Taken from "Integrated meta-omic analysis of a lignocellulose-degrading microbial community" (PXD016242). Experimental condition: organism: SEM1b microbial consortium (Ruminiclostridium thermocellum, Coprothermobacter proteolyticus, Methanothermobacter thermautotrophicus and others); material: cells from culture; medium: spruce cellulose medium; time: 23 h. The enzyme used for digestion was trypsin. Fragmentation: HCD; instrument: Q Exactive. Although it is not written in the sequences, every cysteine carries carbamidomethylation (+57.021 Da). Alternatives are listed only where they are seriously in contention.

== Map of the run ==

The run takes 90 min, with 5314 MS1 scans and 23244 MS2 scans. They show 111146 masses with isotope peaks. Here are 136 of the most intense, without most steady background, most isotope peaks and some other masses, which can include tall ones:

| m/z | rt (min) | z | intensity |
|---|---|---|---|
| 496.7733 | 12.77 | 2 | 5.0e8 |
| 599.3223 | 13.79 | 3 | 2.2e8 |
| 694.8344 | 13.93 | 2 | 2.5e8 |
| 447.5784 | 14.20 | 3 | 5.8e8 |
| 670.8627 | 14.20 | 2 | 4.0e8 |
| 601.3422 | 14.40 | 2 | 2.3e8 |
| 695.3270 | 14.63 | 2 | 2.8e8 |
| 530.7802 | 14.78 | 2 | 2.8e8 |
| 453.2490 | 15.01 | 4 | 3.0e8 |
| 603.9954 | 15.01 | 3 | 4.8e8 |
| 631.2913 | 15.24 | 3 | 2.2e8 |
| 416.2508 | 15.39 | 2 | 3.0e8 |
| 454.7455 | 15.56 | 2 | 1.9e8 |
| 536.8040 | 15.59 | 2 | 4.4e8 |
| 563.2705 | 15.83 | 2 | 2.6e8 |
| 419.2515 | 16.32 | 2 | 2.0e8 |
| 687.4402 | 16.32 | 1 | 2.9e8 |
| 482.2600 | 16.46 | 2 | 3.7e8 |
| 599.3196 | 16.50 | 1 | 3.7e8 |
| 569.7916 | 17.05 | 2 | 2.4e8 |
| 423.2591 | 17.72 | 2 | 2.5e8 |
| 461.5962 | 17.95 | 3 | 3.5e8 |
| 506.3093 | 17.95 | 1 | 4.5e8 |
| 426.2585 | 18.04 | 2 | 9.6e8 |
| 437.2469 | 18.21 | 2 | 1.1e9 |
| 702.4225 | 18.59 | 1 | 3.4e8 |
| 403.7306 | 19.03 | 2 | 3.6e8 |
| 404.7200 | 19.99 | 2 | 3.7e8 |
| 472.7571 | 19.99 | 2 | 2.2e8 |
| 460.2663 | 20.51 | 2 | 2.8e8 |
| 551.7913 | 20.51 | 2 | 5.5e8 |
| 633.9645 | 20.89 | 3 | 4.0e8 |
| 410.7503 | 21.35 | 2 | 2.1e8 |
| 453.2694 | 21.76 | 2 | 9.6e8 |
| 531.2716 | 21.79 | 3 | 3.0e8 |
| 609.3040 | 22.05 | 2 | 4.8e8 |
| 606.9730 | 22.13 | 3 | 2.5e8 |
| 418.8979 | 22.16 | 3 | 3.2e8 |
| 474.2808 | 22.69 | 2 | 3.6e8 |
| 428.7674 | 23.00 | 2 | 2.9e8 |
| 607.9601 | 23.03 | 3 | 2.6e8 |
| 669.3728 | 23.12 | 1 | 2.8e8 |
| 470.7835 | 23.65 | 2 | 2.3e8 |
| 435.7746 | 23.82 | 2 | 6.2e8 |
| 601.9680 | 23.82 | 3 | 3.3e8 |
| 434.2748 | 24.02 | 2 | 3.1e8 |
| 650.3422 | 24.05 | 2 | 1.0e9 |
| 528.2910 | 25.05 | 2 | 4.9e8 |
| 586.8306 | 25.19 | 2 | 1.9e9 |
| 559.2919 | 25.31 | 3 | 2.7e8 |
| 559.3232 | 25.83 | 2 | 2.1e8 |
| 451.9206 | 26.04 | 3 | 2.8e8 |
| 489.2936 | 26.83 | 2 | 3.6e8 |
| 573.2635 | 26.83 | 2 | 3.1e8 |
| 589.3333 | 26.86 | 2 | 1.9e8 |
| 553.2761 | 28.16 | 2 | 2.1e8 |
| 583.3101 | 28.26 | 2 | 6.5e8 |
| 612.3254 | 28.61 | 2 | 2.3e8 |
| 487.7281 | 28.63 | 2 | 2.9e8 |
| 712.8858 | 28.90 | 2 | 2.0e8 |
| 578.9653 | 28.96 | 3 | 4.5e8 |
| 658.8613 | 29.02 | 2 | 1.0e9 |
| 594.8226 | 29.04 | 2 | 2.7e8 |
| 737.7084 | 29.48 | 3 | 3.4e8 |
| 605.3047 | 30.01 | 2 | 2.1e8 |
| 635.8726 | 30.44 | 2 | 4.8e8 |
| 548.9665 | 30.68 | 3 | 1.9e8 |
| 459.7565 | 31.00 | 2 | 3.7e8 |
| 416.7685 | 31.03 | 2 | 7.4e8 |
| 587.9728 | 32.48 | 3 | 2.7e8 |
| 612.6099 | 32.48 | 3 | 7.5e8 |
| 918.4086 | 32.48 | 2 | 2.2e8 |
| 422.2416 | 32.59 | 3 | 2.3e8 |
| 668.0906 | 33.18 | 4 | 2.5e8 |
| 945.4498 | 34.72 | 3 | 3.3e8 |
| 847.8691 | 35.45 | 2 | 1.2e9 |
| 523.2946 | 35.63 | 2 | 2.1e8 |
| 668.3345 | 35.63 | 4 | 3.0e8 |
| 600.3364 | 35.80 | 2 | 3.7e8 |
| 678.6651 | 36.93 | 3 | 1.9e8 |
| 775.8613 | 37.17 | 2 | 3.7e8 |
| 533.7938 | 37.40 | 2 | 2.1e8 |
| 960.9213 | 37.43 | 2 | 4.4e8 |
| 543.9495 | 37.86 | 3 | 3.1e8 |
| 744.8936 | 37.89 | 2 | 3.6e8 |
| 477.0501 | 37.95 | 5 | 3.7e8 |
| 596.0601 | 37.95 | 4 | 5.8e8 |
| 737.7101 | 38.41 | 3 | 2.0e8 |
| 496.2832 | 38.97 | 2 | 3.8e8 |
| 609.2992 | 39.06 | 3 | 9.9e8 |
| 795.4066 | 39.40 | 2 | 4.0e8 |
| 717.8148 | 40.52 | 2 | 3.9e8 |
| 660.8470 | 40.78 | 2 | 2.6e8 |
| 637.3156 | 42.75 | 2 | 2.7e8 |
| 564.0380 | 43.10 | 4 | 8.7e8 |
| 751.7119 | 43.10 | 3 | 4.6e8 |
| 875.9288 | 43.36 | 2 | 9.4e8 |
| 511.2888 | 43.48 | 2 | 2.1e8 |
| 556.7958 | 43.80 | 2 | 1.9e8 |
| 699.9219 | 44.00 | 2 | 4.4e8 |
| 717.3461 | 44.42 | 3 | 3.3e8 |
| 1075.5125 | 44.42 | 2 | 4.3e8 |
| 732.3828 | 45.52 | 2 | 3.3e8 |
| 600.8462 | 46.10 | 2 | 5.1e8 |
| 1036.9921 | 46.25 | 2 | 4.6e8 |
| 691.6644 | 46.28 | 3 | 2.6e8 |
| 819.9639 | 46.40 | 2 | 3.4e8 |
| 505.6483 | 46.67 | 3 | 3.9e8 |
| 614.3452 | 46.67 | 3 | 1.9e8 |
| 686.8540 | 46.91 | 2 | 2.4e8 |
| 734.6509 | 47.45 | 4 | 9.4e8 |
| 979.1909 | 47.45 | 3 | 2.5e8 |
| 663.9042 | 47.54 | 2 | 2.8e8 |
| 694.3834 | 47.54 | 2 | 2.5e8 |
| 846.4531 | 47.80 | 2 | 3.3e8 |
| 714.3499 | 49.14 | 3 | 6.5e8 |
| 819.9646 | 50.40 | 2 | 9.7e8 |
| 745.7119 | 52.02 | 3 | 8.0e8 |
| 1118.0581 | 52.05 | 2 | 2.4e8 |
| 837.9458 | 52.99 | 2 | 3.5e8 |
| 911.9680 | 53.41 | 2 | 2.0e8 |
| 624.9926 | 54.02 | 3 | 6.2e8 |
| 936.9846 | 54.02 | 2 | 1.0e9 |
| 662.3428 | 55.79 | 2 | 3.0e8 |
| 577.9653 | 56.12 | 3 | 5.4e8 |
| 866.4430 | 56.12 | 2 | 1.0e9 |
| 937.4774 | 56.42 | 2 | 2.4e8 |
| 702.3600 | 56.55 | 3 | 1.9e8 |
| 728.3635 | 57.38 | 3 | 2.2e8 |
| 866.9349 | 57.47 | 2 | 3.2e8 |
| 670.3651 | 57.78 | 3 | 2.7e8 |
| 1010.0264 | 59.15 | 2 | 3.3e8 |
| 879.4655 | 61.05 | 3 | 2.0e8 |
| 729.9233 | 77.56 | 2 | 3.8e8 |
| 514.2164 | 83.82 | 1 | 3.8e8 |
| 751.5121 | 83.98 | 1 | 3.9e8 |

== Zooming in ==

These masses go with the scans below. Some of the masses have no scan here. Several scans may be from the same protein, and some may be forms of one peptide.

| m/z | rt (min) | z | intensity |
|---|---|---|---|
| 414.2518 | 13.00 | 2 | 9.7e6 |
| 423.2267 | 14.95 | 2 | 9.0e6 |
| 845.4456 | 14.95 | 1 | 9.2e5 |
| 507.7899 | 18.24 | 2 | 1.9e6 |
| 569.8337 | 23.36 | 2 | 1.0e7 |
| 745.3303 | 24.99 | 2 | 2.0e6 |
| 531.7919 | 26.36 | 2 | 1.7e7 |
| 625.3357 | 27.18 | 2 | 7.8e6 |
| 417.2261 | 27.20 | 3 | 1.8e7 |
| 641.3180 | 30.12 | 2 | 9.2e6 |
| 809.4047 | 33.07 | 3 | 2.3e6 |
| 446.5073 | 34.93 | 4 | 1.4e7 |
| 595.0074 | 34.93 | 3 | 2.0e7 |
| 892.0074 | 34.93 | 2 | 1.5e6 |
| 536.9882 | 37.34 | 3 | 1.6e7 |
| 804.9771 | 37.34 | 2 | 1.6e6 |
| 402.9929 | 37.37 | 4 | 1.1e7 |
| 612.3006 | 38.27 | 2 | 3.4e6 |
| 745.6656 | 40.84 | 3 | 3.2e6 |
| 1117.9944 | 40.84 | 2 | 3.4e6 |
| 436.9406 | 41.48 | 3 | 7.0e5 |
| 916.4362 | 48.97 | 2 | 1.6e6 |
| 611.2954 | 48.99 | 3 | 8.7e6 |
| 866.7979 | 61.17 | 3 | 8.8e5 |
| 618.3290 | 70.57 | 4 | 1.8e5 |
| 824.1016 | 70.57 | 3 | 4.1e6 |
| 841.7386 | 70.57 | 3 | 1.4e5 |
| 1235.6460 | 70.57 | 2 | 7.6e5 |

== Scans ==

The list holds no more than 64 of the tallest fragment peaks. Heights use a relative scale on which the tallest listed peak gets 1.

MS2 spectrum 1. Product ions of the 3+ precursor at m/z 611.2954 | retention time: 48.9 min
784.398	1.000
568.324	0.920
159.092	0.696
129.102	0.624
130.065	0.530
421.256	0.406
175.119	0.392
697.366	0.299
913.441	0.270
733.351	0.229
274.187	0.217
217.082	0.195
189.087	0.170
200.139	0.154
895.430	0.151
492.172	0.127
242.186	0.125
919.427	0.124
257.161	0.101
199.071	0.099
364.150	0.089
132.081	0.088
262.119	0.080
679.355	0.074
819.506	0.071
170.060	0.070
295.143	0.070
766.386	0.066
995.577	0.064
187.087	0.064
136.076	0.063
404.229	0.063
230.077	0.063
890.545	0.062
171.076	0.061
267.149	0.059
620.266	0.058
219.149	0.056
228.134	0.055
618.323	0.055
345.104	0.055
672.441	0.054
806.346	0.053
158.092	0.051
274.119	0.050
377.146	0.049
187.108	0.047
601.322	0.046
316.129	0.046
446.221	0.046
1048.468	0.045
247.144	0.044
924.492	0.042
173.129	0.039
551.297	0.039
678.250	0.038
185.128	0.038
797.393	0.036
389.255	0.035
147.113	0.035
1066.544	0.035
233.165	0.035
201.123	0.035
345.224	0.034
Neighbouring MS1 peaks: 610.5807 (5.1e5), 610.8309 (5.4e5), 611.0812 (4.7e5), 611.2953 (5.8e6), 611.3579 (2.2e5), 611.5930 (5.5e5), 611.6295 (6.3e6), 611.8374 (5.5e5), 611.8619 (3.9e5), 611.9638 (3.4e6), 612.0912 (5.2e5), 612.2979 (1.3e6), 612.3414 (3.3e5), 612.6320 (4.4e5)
Assignment: IKFNDDWESEFFVR
Est. probability: 0.98
Source protein: Homoserine dehydrogenase (Cthe_0290, A3DC50, Acetivibrio thermocellus)
Explained peaks:
158.09,y1-NH3
159.09,Imm-W
175.12,y1
189.09,int. ES-CO
199.07,int. ES-H2O
217.08,int. ES
219.15,int. FV-CO
230.08,int. ND
242.19,b2
247.14,int. FV
257.16,y2-NH3
262.12,int. FN
267.15,int. FF-CO
274.19,y2
295.14,int. FF
316.13,int. WE
345.10,int. NDD
364.15,int. SEF
377.15,int. FND
389.26,b3
404.23,y3-NH3
421.26,y3
492.17,int. FNDD
551.30,y4-NH3
568.32,y4
618.32,b5
679.36,y5-H2O
697.37,y5
733.35,b6
766.39,y6-H2O
784.40,y6
895.43,y7-H2O
913.44,y7
919.43,b7
1048.47,b8

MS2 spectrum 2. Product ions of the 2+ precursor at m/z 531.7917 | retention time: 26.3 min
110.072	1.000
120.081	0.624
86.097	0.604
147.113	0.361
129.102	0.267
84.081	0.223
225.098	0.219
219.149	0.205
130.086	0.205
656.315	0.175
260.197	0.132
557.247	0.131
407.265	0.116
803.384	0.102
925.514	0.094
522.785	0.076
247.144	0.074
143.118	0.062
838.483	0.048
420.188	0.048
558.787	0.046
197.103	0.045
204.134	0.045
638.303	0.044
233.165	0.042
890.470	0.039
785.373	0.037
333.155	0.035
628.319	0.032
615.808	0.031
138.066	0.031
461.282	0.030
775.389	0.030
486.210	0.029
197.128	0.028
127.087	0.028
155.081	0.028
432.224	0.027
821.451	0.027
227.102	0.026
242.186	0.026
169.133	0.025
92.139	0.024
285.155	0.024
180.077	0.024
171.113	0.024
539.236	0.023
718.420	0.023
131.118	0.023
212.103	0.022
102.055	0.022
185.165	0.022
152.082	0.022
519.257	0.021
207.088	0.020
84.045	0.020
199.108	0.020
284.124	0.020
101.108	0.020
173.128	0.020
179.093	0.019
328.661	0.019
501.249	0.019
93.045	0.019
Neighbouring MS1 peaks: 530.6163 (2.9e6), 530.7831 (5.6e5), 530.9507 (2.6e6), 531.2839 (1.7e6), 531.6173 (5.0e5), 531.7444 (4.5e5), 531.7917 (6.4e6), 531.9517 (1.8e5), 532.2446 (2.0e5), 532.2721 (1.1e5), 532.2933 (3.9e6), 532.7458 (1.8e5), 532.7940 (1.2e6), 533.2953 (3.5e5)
Assignment: HSFNAVFLK
Est. probability: 0.99
Source protein: Homoserine dehydrogenase (Cthe_0290, A3DC50, Acetivibrio thermocellus)
Explained peaks:
84.08,Imm-K-NH3
86.10,Imm-L/I
101.11,Imm-K
110.07,Imm-H
120.08,Imm-F
129.10,y1-H2O
130.09,y1-NH3
143.12,int. AV-CO
147.11,y1
171.11,int. AV
197.10,a2
207.09,b2-H2O
219.15,int. VF-CO
225.10,b2
242.19,y2-H2O
247.14,int. VF
260.20,y2
285.16,int. NAV
328.66,b6²⁺
333.16,int. FNA
407.27,y3
420.19,int. SFNA
432.22,int. FNAV
486.21,b4
522.79,prec-H2O²⁺
539.24,b5-H2O
557.25,b5
628.32,a6
638.30,b6-H2O
656.32,b6
775.39,a7
785.37,b7-H2O
803.38,b7
821.45,y7-NH3
838.48,y7
925.51,y8

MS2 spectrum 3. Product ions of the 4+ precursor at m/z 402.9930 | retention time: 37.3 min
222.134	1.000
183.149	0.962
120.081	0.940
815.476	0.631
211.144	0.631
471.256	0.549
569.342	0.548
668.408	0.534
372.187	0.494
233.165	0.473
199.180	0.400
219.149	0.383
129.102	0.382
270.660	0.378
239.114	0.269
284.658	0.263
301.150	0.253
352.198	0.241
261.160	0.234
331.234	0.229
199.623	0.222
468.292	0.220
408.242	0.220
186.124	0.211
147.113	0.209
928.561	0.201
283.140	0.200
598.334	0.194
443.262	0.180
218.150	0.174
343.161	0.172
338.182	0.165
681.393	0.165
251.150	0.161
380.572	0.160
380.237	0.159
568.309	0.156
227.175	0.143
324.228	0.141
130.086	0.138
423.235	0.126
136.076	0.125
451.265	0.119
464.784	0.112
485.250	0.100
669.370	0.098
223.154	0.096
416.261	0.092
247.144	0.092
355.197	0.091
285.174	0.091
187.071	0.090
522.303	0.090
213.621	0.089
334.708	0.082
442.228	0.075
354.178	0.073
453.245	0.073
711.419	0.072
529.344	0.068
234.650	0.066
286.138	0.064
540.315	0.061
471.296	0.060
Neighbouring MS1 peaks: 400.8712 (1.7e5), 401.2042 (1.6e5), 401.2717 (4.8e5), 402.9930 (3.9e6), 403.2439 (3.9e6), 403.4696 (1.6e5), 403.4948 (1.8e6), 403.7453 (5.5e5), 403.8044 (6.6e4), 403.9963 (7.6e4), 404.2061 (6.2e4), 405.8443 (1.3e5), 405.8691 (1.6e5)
Assignment: GKDAVPLIFVTHLAK
Est. probability: 0.99
Source protein: Homoserine dehydrogenase (Cthe_0290, A3DC50, Acetivibrio thermocellus)
Explained peaks:
120.08,Imm-F
129.10,y1-H2O
130.09,y1-NH3
147.11,y1
183.15,int. PL-CO
186.12,b2
187.07,int. DA
199.18,int. LI-CO
211.14,int. PL
218.15,y2
219.15,int. FV-CO
223.15,int. HL-CO
227.18,int. LI
233.17,int. IF-CO
234.65,y4²⁺
239.11,int. TH
247.14,int. FV
251.15,int. HL
261.16,int. IF
283.14,b3-H2O
284.66,b6²⁺
285.17,y5²⁺
286.14,int. DAV
301.15,b3
324.23,int. PLI
331.23,y3
334.71,y6²⁺
338.18,int. VTH
352.20,int. THL
354.18,b4-H2O
372.19,b4
380.24,y10³⁺
380.57,y10³⁺ 13C
408.24,y7²⁺
423.24,int. THLA
443.26,a5
451.27,y4-NH3
453.25,b5-H2O
464.78,y8²⁺
468.29,y4
471.26,b5
471.30,int. PLIF
485.25,int. FVTH
540.32,a6
568.31,b6
569.34,y5
668.41,y6
681.39,b7
815.48,y7
928.56,y8

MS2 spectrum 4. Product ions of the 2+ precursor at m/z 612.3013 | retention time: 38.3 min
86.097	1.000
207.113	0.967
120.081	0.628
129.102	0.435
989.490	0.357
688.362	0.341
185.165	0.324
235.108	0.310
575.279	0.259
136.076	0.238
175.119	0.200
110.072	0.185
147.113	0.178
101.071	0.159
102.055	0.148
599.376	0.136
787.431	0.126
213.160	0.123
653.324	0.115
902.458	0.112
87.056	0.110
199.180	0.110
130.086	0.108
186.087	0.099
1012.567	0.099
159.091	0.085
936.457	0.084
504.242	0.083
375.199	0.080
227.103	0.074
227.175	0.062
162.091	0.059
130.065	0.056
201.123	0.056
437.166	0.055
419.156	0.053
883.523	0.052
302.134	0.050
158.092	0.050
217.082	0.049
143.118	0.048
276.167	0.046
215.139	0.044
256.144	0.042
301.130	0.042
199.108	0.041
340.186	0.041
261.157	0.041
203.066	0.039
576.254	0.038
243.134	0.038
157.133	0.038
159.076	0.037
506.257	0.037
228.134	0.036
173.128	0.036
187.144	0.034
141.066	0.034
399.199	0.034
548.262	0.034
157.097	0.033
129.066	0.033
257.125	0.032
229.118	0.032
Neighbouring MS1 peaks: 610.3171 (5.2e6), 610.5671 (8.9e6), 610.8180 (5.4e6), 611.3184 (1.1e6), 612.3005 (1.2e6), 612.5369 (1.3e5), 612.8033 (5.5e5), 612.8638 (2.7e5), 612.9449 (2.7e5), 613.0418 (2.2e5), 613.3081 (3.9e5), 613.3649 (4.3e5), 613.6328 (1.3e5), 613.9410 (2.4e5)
Assignment: SFSDVLAEAQ[Deamidated]R
Est. probability: 0.98
Source protein: Homoserine dehydrogenase (Cthe_0290, A3DC50, Acetivibrio thermocellus)
Explained peaks:
86.10,Imm-L/I
102.06,Imm-E
120.08,Imm-F
158.09,y1-NH3
175.12,y1
185.17,int. VL-CO
203.07,int. SD
207.11,a2
213.16,int. VL
235.11,b2
302.13,int. SDV
375.20,y3
419.16,b4-H2O
437.17,b4
504.24,y4
575.28,y5
688.36,y6
787.43,y7
902.46,y8
989.49,y9

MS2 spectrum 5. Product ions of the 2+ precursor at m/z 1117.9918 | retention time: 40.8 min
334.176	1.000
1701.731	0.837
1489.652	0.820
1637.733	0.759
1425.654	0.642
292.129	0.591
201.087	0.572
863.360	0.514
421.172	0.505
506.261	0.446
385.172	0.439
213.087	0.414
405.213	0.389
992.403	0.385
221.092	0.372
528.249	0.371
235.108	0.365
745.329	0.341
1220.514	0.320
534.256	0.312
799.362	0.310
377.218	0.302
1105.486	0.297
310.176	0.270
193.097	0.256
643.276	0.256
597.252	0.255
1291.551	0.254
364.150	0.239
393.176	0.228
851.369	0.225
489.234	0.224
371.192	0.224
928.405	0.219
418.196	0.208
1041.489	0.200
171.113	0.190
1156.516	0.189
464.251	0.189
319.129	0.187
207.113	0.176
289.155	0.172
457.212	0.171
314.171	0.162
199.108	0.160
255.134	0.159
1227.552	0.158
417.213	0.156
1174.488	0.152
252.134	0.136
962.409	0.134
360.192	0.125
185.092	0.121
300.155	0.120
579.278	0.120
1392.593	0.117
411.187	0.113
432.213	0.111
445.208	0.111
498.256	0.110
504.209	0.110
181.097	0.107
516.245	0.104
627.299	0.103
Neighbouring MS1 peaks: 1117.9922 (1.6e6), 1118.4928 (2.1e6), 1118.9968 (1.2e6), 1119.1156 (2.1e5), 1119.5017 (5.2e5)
Assignment: LGYAEPDPTADIEGYDAM[Oxidation]YK
Est. probability: 0.99
Source protein: Homoserine dehydrogenase (Cthe_0290, A3DC50, Acetivibrio thermocellus)
Explained peaks:
171.11,b2
292.13,int. GYA
300.16,int. ADI
310.18,y2
334.18,b3
364.15,int. YAE
377.22,a4
385.17,int. DPTA
405.21,b4
411.19,int. PDPT
421.17,int. GYAE
457.21,y3
464.25,y4-CH4SO
498.26,int. PTADI
506.26,a5
516.25,b5-H2O
528.25,y4
534.26,b5
579.28,y5-CH4SO
597.25,int. PDPTAD
627.30,int. PTADIE
643.28,y5
745.33,y13²⁺
799.36,y7-CH4SO
851.37,y15²⁺
863.36,y7
928.41,y8-CH4SO
992.40,y8
1041.49,y9-CH4SO
1105.49,y9
1156.52,y10-CH4SO
1220.51,y10
1227.55,y11-CH4SO
1291.55,y11
1392.59,y12
1425.65,y13-CH4SO
1489.65,y13
1637.73,y15-CH4SO
1701.73,y15

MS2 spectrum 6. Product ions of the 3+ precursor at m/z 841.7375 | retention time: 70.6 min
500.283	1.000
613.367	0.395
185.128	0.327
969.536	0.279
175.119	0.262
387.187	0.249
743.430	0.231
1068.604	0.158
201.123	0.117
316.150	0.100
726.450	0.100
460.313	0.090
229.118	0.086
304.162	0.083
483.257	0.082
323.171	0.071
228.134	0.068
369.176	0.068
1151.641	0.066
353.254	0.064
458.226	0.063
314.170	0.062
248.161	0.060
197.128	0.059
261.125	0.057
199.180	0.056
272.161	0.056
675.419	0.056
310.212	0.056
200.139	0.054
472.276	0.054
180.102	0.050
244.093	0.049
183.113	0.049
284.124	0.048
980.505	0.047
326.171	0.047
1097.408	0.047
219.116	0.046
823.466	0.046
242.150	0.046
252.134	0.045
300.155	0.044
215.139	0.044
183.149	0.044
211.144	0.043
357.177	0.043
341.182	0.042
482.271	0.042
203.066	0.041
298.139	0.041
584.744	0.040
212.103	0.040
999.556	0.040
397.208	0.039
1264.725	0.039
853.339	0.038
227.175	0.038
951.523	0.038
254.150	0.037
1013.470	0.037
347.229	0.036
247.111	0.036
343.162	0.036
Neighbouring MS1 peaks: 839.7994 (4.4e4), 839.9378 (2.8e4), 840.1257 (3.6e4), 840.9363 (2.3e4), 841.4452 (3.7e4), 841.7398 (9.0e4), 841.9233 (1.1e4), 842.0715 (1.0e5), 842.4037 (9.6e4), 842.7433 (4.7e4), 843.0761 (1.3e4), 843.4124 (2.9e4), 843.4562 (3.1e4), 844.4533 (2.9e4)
Assignment: AISDIAEVEDVLM[Oxidation]VENIIPVER plus an iron(III) ion in place of three protons (+52.911 Da), site not determined
Est. probability: 0.40
Source protein: Homoserine dehydrogenase (Cthe_0290, A3DC50, Acetivibrio thermocellus), if the peptide is right
Explained peaks:
175.12,y1
183.11,int. IS-H2O
183.15,int. IP-CO
185.13,b2
197.13,int. PV
199.18,int. II-CO
200.14,int. NI-CO
201.12,int. IS
203.07,int. SD
211.14,int. IP
219.12,int. M[Oxidation]V-CO
227.18,int. II
228.13,int. NI
229.12,int. DI
244.09,int. EN
247.11,int. M[Oxidation]V
254.15,b3-H2O
261.13,int. LM[Oxidation]
272.16,b3
298.14,int. ISD-H2O
300.16,int. DIA
304.16,y2
310.21,int. IPV
316.15,int. ISD
326.17,int. PVE
343.16,int. VEN
357.18,int. ENI
369.18,b4-H2O
387.19,b4
482.27,y4-H2O
483.26,y4-NH3
500.28,y4
613.37,y5
726.45,y6
823.47,y7-NH3
951.52,y8-H2O
969.54,y8
1068.60,y9
1151.64,y10-CH4SO
1264.73,y11-CH4SO

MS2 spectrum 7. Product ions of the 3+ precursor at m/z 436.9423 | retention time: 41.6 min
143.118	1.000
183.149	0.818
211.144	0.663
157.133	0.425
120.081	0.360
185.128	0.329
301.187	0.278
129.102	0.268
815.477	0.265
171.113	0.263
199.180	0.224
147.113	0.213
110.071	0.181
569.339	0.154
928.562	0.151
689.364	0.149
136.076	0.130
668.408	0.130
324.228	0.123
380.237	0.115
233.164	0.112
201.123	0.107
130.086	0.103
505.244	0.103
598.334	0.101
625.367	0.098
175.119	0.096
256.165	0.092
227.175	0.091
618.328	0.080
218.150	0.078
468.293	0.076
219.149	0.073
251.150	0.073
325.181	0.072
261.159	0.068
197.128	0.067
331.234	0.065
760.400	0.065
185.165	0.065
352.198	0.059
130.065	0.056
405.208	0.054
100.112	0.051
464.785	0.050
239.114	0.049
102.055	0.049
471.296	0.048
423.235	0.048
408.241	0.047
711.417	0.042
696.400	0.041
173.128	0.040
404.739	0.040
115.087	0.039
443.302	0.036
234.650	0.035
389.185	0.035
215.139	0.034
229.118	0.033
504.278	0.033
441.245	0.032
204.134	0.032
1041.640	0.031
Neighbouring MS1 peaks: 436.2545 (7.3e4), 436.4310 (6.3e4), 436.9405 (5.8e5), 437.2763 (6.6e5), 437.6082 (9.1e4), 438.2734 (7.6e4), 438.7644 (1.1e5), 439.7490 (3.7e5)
Against scan 3, the neutral mass is about 300.14 Da lighter. The peaks in common include scan 3's y4²⁺, y5, y6, y7, y7²⁺, y8, y8²⁺ and y10³⁺. Moved by the same mass: that scan's b5 to 171.11 (b2 here).
Assignment: AVPLIFVTHLAK
Est. probability: 0.99
Source protein: Homoserine dehydrogenase (Cthe_0290, A3DC50, Acetivibrio thermocellus)
Explained peaks:
110.07,Imm-H
120.08,Imm-F
129.10,y1-H2O
130.09,y1-NH3
143.12,a2
147.11,y1
171.11,b2
201.12,y2-NH3
218.15,y2
234.65,y4²⁺
324.23,int. PLI
331.23,y3
352.20,int. THL
380.24,y10³⁺
408.24,y7²⁺
423.24,int. THLA
464.79,y8²⁺
468.29,y4
471.30,int. PLIF
569.34,y5
668.41,y6
815.48,y7
928.56,y8
1041.64,y9

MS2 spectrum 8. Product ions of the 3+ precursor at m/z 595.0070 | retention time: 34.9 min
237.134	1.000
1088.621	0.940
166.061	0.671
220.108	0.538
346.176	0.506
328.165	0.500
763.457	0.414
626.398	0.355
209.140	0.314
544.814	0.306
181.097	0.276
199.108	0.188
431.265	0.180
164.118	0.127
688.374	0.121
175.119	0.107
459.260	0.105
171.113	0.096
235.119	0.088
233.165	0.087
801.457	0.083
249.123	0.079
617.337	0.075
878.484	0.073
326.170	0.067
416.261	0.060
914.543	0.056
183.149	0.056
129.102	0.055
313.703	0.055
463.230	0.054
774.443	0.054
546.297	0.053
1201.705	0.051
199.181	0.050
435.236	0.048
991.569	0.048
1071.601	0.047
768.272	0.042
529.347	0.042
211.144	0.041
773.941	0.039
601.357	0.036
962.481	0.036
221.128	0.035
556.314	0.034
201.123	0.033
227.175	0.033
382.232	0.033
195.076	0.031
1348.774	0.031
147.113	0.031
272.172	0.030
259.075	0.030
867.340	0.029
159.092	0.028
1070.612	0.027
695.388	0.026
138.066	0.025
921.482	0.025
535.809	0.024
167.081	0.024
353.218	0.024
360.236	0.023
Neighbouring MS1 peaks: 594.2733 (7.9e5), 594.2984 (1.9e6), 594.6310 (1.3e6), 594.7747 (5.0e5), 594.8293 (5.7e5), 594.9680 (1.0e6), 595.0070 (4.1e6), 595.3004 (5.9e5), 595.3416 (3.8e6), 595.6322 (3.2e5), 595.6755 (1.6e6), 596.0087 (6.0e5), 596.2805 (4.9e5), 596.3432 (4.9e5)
Assignment: VHPTFIPLDHPLAAVR
Est. probability: 0.99
Source protein: Homoserine dehydrogenase (Cthe_0290, A3DC50, Acetivibrio thermocellus)
Explained peaks:
171.11,int. AV
175.12,y1
181.10,int. PT-H2O
183.15,int. IP-CO
199.11,int. PT
209.14,a2
211.14,int. IP
221.13,int. TF-CO
235.12,int. HP
237.13,b2
249.12,int. TF
313.70,y6²⁺
326.17,int. PLD
328.17,int. PTF-H2O
346.18,int. PTF
353.22,int. PLAA
382.23,y7²⁺
416.26,y4
435.24,b4
459.26,int. PTFI
463.23,int. PLDH
529.35,y5
535.81,y10-H2O²⁺
544.81,y10²⁺
556.31,int. PTFIP
601.36,y11²⁺
626.40,y6
695.39,b6
763.46,y7
773.94,y14²⁺
774.44,y14²⁺ 13C
878.48,y8
991.57,y9
1070.61,y10-H2O
1071.60,y10-NH3
1088.62,y10
1201.71,y11
1348.77,y12

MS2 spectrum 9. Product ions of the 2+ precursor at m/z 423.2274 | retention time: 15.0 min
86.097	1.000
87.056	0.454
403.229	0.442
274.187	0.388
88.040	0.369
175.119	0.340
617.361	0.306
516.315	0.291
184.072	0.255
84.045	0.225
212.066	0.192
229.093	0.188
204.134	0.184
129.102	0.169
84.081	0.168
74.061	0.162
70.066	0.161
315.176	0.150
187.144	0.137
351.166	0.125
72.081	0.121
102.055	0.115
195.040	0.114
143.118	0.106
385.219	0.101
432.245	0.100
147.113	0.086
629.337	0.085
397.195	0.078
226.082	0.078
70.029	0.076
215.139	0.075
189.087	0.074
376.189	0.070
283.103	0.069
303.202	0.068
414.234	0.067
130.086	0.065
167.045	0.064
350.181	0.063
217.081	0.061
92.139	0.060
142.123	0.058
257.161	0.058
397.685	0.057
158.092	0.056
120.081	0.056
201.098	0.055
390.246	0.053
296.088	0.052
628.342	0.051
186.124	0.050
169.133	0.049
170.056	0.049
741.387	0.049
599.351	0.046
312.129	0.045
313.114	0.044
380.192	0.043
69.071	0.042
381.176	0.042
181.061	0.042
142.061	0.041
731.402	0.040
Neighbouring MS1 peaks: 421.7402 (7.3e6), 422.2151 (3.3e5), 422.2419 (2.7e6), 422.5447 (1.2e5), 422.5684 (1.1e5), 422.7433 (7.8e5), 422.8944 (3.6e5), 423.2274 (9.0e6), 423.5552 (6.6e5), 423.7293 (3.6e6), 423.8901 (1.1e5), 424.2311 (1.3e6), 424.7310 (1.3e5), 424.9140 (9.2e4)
Assignment: NNTIEVR
Est. probability: 0.99
Source protein: Homoserine dehydrogenase (Cthe_0290, A3DC50, Acetivibrio thermocellus)
Explained peaks:
72.08,Imm-V
74.06,Imm-T
84.05,Imm-E-H2O
86.10,Imm-L/I
87.06,a1
102.06,Imm-E
158.09,y1-NH3
175.12,y1
187.14,int. TI-CO
201.10,a2
212.07,b2-NH3
215.14,int. TI
229.09,b2
257.16,y2-NH3
274.19,y2
312.13,b3-H2O
313.11,b3-NH3
385.22,y3-H2O
403.23,y3
516.32,y4
599.35,y5-H2O
617.36,y5
731.40,y6

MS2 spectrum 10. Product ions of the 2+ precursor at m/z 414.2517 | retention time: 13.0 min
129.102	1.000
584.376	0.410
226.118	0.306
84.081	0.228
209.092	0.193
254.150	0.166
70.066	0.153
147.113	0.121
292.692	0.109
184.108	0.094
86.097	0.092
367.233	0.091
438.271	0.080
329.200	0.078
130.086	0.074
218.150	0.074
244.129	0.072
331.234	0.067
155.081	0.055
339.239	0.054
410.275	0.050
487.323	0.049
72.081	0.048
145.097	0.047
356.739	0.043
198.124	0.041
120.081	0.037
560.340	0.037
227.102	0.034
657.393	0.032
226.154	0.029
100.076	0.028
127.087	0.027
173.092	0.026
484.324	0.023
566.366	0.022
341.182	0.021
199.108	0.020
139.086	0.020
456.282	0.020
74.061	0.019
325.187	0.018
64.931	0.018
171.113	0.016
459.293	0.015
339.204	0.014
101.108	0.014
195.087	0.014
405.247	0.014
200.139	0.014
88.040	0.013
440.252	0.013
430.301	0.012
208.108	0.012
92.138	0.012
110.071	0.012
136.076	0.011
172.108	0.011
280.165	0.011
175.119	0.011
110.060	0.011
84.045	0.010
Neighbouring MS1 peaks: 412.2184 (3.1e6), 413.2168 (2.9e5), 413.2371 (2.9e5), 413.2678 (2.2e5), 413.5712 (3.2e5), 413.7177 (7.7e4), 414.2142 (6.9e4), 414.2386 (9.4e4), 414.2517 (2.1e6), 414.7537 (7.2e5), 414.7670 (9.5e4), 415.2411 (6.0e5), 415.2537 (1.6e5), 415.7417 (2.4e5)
Assignment: DKPGVLAK
Est. probability: 0.90
Source protein: Homoserine dehydrogenase (Cthe_0290, A3DC50, Acetivibrio thermocellus)
Explained peaks:
70.07,Imm-P
72.08,Imm-V
84.08,Imm-K-NH3
86.10,Imm-L/I
88.04,a1
101.11,Imm-K
129.10,y1-H2O
130.09,y1-NH3
147.11,y1
200.14,y2-H2O
218.15,y2
226.12,b2-H2O
227.10,b2-NH3
244.13,b2
254.15,int. PGV
292.69,y6²⁺
331.23,y3
341.18,b3
356.74,y7²⁺
367.23,int. PGVL
405.25,prec-H2O²⁺
430.30,y4
438.27,int. PGVLA
487.32,y5
584.38,y6

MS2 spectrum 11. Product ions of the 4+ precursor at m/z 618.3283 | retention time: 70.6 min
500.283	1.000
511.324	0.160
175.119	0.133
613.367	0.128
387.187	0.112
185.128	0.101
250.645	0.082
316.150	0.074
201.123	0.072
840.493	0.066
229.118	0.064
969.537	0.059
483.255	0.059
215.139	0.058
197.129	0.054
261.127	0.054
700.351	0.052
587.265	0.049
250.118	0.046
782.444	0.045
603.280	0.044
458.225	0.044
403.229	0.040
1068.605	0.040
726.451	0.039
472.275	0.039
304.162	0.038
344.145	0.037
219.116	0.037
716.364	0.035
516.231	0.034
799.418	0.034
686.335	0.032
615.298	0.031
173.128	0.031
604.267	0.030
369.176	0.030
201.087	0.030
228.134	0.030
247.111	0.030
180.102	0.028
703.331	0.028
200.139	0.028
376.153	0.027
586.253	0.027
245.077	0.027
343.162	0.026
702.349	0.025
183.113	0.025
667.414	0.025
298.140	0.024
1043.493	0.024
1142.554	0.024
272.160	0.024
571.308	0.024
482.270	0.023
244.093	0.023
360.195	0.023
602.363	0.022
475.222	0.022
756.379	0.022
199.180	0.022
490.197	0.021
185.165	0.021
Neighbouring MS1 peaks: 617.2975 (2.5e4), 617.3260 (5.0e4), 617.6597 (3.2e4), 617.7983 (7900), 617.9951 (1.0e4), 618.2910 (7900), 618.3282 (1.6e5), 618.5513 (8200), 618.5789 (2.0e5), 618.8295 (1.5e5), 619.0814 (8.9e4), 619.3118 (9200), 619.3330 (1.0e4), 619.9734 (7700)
Assignment: AISDIAEVEDVLM[Oxidation]VENIIPVER
Est. probability: 0.99
Source protein: Homoserine dehydrogenase (Cthe_0290, A3DC50, Acetivibrio thermocellus)
Explained peaks:
173.13,int. IS-CO
175.12,y1
183.11,int. IS-H2O
185.13,b2
197.13,int. PV
200.14,int. NI-CO
201.09,int. AE
201.12,int. IS
219.12,int. M[Oxidation]V-CO
228.13,int. NI
229.12,int. DI
244.09,int. EN
245.08,int. ED
247.11,int. M[Oxidation]V
250.65,y4²⁺
261.13,int. LM[Oxidation]
272.16,b3
298.14,int. ISD-H2O
304.16,y2
316.15,int. ISD
343.16,int. VEN
344.15,int. VED
360.20,int. VLM[Oxidation]
369.18,b4-H2O
376.15,int. M[Oxidation]VE
387.19,b4
403.23,y3
475.22,int. DVLM[Oxidation]
482.27,y4-H2O
483.26,y4-NH3
490.20,int. M[Oxidation]VEN
500.28,y4
571.31,b6
613.37,y5
700.35,b7
726.45,y6
799.42,b8
840.49,y7
969.54,y8
1043.49,b10
1068.61,y9
1142.55,b11

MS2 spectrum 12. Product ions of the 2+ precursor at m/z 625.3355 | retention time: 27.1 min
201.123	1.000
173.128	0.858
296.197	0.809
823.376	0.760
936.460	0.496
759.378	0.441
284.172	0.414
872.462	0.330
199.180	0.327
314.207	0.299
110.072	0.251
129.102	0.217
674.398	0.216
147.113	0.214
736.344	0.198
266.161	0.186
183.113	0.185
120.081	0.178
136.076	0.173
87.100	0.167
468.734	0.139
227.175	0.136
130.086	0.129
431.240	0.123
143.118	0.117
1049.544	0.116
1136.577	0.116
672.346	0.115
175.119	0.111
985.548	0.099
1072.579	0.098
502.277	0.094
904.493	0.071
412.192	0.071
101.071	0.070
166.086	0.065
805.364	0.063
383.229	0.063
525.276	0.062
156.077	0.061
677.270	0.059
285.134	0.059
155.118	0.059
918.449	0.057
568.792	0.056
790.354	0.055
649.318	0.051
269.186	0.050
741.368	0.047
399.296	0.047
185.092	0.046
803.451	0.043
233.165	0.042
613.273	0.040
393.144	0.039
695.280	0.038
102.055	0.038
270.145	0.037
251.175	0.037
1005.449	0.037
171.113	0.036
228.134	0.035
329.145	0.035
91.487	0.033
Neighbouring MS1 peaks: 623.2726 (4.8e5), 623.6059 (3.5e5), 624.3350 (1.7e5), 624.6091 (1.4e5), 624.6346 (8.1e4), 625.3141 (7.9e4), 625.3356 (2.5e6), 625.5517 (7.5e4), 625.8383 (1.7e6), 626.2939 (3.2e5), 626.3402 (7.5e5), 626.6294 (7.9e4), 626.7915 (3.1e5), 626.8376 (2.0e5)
Assignment: ISILSSM[Oxidation]AFHK
Est. probability: 0.99
Source protein: Homoserine dehydrogenase (Cthe_0290, A3DC50, Acetivibrio thermocellus)
Explained peaks:
110.07,Imm-H
120.08,Imm-F
129.10,y1-H2O
130.09,y1-NH3
147.11,y1
173.13,a2
183.11,b2-H2O
199.18,int. IL-CO
201.12,b2
227.18,int. IL
266.16,y2-H2O
284.17,y2
285.13,int. FH
296.20,b3-H2O
314.21,b3
393.14,int. SSM[Oxidation]A
412.19,y7²⁺
431.24,y3
468.73,y8²⁺
502.28,y4
525.28,y9²⁺
568.79,y10²⁺
649.32,y5
672.35,y6-CH4SO
736.34,y6
759.38,y7-CH4SO
805.36,y7-H2O
823.38,y7
872.46,y8-CH4SO
918.45,y8-H2O
936.46,y8
985.55,y9-CH4SO
1049.54,y9
1072.58,y10-CH4SO
1136.58,y10

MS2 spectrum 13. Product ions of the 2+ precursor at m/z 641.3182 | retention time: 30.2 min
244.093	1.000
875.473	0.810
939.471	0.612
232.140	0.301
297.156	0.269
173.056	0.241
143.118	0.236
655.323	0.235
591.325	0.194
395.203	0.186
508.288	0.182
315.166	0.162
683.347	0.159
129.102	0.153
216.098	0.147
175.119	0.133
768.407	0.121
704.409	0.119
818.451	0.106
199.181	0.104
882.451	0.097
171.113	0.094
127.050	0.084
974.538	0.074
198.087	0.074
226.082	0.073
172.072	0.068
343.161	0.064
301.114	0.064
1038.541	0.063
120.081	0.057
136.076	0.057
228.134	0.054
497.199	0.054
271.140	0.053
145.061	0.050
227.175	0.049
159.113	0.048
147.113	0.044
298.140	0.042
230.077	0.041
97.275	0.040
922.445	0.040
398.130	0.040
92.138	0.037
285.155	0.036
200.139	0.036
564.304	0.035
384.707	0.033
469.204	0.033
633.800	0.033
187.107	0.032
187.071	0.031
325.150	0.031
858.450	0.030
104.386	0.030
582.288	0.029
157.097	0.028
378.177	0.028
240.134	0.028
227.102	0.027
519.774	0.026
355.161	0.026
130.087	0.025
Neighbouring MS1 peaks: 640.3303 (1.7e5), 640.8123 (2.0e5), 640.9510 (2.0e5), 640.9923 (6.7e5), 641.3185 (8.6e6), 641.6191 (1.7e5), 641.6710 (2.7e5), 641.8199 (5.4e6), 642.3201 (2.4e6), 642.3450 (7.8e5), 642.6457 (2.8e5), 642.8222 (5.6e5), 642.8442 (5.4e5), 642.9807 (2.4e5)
Assignment: GDAVGNIM[Oxidation]LYGR
Est. probability: 0.99
Source protein: Homoserine dehydrogenase (Cthe_0290, A3DC50, Acetivibrio thermocellus)
Explained peaks:
129.10,int. VG-CO
136.08,Imm-Y
143.12,int. AV-CO
145.06,a2
157.10,int. VG
171.11,int. AV
172.07,int. GN
173.06,b2
175.12,y1
187.07,int. DA
200.14,int. NI-CO
216.10,a3
226.08,b3-H2O
228.13,int. NI
232.14,y2
244.09,b3
271.14,int. VGN
285.16,int. GNI
315.17,a4
325.15,b4-H2O
343.16,b4
378.18,y3-NH3
384.71,y6²⁺
395.20,y3
497.20,b6-NH3
508.29,y4
519.77,y9²⁺
591.33,y5-CH4SO
655.32,y5
704.41,y6-CH4SO
768.41,y6
818.45,y7-CH4SO
875.47,y8-CH4SO
882.45,y7
922.45,y8-NH3
939.47,y8
974.54,y9-CH4SO
1038.54,y9

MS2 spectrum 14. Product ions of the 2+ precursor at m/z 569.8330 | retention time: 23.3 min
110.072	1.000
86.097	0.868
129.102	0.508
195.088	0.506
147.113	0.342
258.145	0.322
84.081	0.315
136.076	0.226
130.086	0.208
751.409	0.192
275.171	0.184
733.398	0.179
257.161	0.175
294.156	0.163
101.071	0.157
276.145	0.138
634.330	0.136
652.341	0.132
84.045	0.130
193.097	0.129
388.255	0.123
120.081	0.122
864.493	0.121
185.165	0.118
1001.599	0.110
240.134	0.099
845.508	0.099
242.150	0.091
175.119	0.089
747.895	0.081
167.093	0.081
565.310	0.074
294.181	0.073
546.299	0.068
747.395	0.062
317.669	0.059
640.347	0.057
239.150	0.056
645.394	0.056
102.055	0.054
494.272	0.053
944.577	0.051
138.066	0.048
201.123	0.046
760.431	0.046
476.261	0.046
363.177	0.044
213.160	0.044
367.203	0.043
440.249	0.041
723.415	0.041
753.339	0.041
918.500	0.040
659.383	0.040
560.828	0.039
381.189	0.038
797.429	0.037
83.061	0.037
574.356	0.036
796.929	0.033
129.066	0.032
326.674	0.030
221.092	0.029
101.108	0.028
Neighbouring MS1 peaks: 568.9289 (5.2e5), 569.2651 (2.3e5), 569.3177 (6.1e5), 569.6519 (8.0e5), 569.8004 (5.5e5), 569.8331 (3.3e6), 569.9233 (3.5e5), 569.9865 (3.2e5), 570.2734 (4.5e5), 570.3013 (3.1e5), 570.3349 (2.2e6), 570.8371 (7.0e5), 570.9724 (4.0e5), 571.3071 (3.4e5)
Assignment: HGVSIASVIQK
Est. probability: 0.99
Source protein: Homoserine dehydrogenase (Cthe_0290, A3DC50, Acetivibrio thermocellus)
Explained peaks:
84.05,Imm-Q-NH3
84.08,Imm-K-NH3
86.10,Imm-L/I
101.07,Imm-Q
101.11,Imm-K
110.07,Imm-H
129.10,y1-H2O
130.09,y1-NH3
147.11,y1
167.09,a2
185.17,int. VI-CO
195.09,b2
201.12,int. SI
213.16,int. VI
242.15,int. IQ
257.16,y2-H2O
258.15,y2-NH3
275.17,y2
276.15,b3-H2O
294.16,b3
317.67,b7-H2O²⁺
326.67,b7²⁺
363.18,b4-H2O
367.20,b8-H2O²⁺
381.19,b4
388.26,y3
476.26,b5-H2O
494.27,b5
560.83,prec-H2O²⁺
565.31,b6
574.36,y5
634.33,b7-H2O
645.39,y6
652.34,b7
723.42,a8
733.40,b8-H2O
751.41,b8
845.51,y8
864.49,b9
944.58,y9
1001.60,y10

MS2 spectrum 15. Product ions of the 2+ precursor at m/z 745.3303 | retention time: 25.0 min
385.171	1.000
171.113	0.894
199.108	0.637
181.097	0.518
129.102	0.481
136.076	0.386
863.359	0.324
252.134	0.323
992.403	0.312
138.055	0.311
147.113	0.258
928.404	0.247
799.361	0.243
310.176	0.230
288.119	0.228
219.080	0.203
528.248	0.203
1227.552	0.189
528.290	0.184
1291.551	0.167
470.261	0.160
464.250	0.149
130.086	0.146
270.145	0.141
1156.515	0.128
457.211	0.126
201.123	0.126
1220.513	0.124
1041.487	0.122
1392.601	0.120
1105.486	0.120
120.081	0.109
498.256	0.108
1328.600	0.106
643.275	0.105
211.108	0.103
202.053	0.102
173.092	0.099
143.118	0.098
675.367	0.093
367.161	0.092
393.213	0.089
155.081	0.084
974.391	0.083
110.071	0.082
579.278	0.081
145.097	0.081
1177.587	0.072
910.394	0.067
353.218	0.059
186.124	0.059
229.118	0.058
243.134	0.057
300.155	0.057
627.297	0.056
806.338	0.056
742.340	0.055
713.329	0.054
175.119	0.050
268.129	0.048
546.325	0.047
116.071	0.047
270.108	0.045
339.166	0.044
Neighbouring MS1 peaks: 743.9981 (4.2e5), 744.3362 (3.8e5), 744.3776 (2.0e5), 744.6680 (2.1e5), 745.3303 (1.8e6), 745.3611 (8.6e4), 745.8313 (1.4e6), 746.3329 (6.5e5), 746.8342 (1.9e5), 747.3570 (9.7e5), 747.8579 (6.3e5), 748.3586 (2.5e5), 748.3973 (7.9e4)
Against scan 5, the neutral mass is about 745.32 Da lighter. Shared peaks include scan 5's y4, y5, y7, y8, y9, y10, y11 and y12.
Assignment: PTADIEGYDAM[Oxidation]YK
Est. probability: 0.99
Source protein: Homoserine dehydrogenase (Cthe_0290, A3DC50, Acetivibrio thermocellus)
Explained peaks:
129.10,y1-H2O
130.09,y1-NH3
136.08,Imm-Y
145.10,int. TA-CO
147.11,y1
155.08,int. TA-H2O
171.11,a2
173.09,int. TA
181.10,b2-H2O
199.11,b2
201.12,int. DI-CO
219.08,int. AM[Oxidation]
229.12,int. DI
243.13,int. IE
252.13,b3-H2O
270.11,int. TAD-H2O
270.15,b3
288.12,int. TAD
300.16,int. ADI
310.18,y2
367.16,b4-H2O
385.17,b4
393.21,y3-CH4SO
457.21,y3
464.25,y4-CH4SO
470.26,a5
498.26,b5
528.25,y4
579.28,y5-CH4SO
627.30,b6
643.28,y5
713.33,prec-CH4SO²⁺
742.34,y6-CH4SO
799.36,y7-CH4SO
806.34,y6
863.36,y7
928.40,y8-CH4SO
974.39,y8-H2O
992.40,y8
1041.49,y9-CH4SO
1105.49,y9
1156.52,y10-CH4SO
1220.51,y10
1227.55,y11-CH4SO
1291.55,y11
1328.60,y12-CH4SO
1392.60,y12

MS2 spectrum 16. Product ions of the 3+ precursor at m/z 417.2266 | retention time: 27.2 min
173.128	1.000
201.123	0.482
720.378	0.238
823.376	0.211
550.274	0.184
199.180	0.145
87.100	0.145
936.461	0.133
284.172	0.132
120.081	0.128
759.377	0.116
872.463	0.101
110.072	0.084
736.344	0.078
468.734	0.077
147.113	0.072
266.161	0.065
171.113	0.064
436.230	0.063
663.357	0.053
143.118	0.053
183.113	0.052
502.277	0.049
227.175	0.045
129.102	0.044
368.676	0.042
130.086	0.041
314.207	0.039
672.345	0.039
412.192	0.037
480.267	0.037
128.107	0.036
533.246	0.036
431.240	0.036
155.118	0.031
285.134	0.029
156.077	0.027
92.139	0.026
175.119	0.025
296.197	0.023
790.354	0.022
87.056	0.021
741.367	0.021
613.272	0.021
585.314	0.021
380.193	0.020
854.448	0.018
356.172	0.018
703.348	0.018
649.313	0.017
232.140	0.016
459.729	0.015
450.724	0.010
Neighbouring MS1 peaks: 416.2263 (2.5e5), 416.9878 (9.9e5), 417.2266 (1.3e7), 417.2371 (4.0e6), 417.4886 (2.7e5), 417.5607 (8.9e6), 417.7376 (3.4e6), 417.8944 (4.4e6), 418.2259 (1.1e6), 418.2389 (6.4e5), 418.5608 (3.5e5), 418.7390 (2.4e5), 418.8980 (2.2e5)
The same neutral mass as scan 12, in a different charge state and at about the same time. Shared peaks include that scan's y3, y4, y5, y6, y7, y7²⁺, y8 and y8²⁺.
Assignment: ISILSSM[Oxidation]AFHK
Est. probability: 0.99
Source protein: Homoserine dehydrogenase (Cthe_0290, A3DC50, Acetivibrio thermocellus)
Explained peaks:
110.07,Imm-H
120.08,Imm-F
129.10,y1-H2O
130.09,y1-NH3
147.11,y1
173.13,a2
183.11,b2-H2O
199.18,int. IL-CO
201.12,b2
227.18,int. IL
266.16,y2-H2O
284.17,y2
285.13,int. FH
296.20,b3-H2O
314.21,b3
356.17,int. AFH
368.68,y6²⁺
380.19,y7-CH4SO²⁺
412.19,y7²⁺
431.24,y3
459.73,y8-H2O²⁺
468.73,y8²⁺
502.28,y4
585.31,y5-CH4SO
649.31,y5
672.35,y6-CH4SO
736.34,y6
759.38,y7-CH4SO
823.38,y7
872.46,y8-CH4SO
936.46,y8

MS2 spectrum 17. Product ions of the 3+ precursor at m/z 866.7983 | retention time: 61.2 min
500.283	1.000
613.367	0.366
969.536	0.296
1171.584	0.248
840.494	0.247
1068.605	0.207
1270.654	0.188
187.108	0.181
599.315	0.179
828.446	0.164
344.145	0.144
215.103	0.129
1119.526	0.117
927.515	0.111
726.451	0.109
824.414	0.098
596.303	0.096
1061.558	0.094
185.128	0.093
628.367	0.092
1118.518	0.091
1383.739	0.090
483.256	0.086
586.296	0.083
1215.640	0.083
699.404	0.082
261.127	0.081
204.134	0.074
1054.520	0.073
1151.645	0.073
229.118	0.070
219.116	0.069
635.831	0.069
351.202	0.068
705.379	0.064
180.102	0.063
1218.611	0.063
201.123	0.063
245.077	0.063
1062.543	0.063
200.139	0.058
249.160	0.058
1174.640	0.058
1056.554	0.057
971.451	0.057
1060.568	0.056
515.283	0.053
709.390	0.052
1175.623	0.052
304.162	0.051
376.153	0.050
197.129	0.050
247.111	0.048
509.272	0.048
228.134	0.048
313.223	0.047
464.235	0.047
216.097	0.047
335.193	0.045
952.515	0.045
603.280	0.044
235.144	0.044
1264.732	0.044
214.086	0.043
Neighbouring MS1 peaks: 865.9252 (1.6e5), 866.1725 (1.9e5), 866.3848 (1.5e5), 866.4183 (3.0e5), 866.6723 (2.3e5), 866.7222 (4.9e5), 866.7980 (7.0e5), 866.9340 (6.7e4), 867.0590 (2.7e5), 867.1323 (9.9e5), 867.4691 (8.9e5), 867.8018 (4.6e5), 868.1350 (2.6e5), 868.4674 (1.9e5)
Compared with scan 11, the neutral mass is about 128.09 Da heavier. Recurring here: that scan's y2, y4, y5, y6, y7, y8 and y9. Shifted by that mass: scan 11's b2 to 313.22 (b3 here), b4 to 515.28 (b5 here), b6 to 699.40 (b7 here), b7 to 828.45 (b8 here), b8 to 927.52 (b9 here).
Assignment: KAISDIAEVEDVLM[Oxidation]VENIIPVER
Est. probability: 0.99
Source protein: Homoserine dehydrogenase (Cthe_0290, A3DC50, Acetivibrio thermocellus)
Explained peaks:
185.13,int. AI
187.11,int. DV-CO
197.13,int. PV
200.14,b2
201.12,int. IS
215.10,int. DV
219.12,int. M[Oxidation]V-CO
228.13,int. NI
229.12,int. DI
245.08,int. ED
247.11,int. M[Oxidation]V
261.13,int. LM[Oxidation]
304.16,y2
313.22,b3
344.15,int. VED
376.15,int. M[Oxidation]VE
483.26,y4-NH3
500.28,y4
515.28,b5
586.30,b11²⁺
599.32,y10-H2O²⁺
613.37,y5
628.37,b6
635.83,b12²⁺
699.40,b7
726.45,y6
828.45,b8
840.49,y7
927.52,b9
952.52,y8-NH3
969.54,y8
1056.55,b10
1068.61,y9
1151.65,y10-CH4SO
1171.58,b11
1215.64,y10
1264.73,y11-CH4SO
1270.65,b12
1383.74,b13

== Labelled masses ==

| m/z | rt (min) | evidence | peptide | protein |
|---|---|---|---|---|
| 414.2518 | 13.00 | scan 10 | DKPGVLAK | Homoserine dehydrogenase (A3DC50) |
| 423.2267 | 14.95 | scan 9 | NNTIEVR | Homoserine dehydrogenase (A3DC50) |
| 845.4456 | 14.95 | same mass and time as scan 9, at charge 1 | NNTIEVR | Homoserine dehydrogenase (A3DC50) |
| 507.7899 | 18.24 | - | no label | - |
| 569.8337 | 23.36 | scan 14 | HGVSIASVIQK | Homoserine dehydrogenase (A3DC50) |
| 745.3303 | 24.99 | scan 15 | PTADIEGYDAM[Oxidation]YK | Homoserine dehydrogenase (A3DC50) |
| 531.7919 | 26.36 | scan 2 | HSFNAVFLK | Homoserine dehydrogenase (A3DC50) |
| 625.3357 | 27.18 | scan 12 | ISILSSM[Oxidation]AFHK | Homoserine dehydrogenase (A3DC50) |
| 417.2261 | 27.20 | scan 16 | ISILSSM[Oxidation]AFHK | Homoserine dehydrogenase (A3DC50) |
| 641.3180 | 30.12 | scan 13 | GDAVGNIM[Oxidation]LYGR | Homoserine dehydrogenase (A3DC50) |
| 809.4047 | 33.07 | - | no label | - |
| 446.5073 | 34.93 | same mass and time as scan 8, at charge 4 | VHPTFIPLDHPLAAVR | Homoserine dehydrogenase (A3DC50) |
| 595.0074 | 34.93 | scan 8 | VHPTFIPLDHPLAAVR | Homoserine dehydrogenase (A3DC50) |
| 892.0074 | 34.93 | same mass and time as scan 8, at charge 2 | VHPTFIPLDHPLAAVR | Homoserine dehydrogenase (A3DC50) |
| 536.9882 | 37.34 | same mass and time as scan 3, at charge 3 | GKDAVPLIFVTHLAK | Homoserine dehydrogenase (A3DC50) |
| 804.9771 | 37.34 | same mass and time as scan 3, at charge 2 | GKDAVPLIFVTHLAK | Homoserine dehydrogenase (A3DC50) |
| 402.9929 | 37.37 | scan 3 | GKDAVPLIFVTHLAK | Homoserine dehydrogenase (A3DC50) |
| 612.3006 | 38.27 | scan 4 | SFSDVLAEAQ[Deamidated]R | Homoserine dehydrogenase (A3DC50) |
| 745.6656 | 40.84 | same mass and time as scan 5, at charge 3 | LGYAEPDPTADIEGYDAM[Oxidation]YK | Homoserine dehydrogenase (A3DC50) |
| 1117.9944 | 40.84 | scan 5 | LGYAEPDPTADIEGYDAM[Oxidation]YK | Homoserine dehydrogenase (A3DC50) |
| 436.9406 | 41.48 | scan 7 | AVPLIFVTHLAK | Homoserine dehydrogenase (A3DC50) |
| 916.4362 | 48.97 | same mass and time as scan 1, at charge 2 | IKFNDDWESEFFVR | Homoserine dehydrogenase (A3DC50) |
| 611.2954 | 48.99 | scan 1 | IKFNDDWESEFFVR | Homoserine dehydrogenase (A3DC50) |
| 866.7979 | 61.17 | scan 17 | KAISDIAEVEDVLM[Oxidation]VENIIPVER | Homoserine dehydrogenase (A3DC50) |
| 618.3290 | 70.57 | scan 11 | AISDIAEVEDVLM[Oxidation]VENIIPVER | Homoserine dehydrogenase (A3DC50) |
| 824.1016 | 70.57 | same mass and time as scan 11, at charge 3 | AISDIAEVEDVLM[Oxidation]VENIIPVER | Homoserine dehydrogenase (A3DC50) |
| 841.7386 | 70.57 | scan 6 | AISDIAEVEDVLM[Oxidation]VENIIPVER, carrying an iron(III) ion in place of three protons (+52.911 Da) at an undetermined site (only a guess) | Homoserine dehydrogenase (A3DC50), if the peptide is right |
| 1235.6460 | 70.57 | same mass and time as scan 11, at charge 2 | AISDIAEVEDVLM[Oxidation]VENIIPVER | Homoserine dehydrogenase (A3DC50) |

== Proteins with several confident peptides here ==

- Scans 1, 2, 3, 4, 5, 7, 8, 9, 10, 11, 12, 13, 14, 15, 16 and 17: 15 peptides of Homoserine dehydrogenase (Cthe_0290, A3DC50, Acetivibrio thermocellus). These scans cover residues 175-216, 256-299, 340-353, 358-365, 373-383, 386-400 and 406-428 of its 428 residues. Scan 6 may belong here too.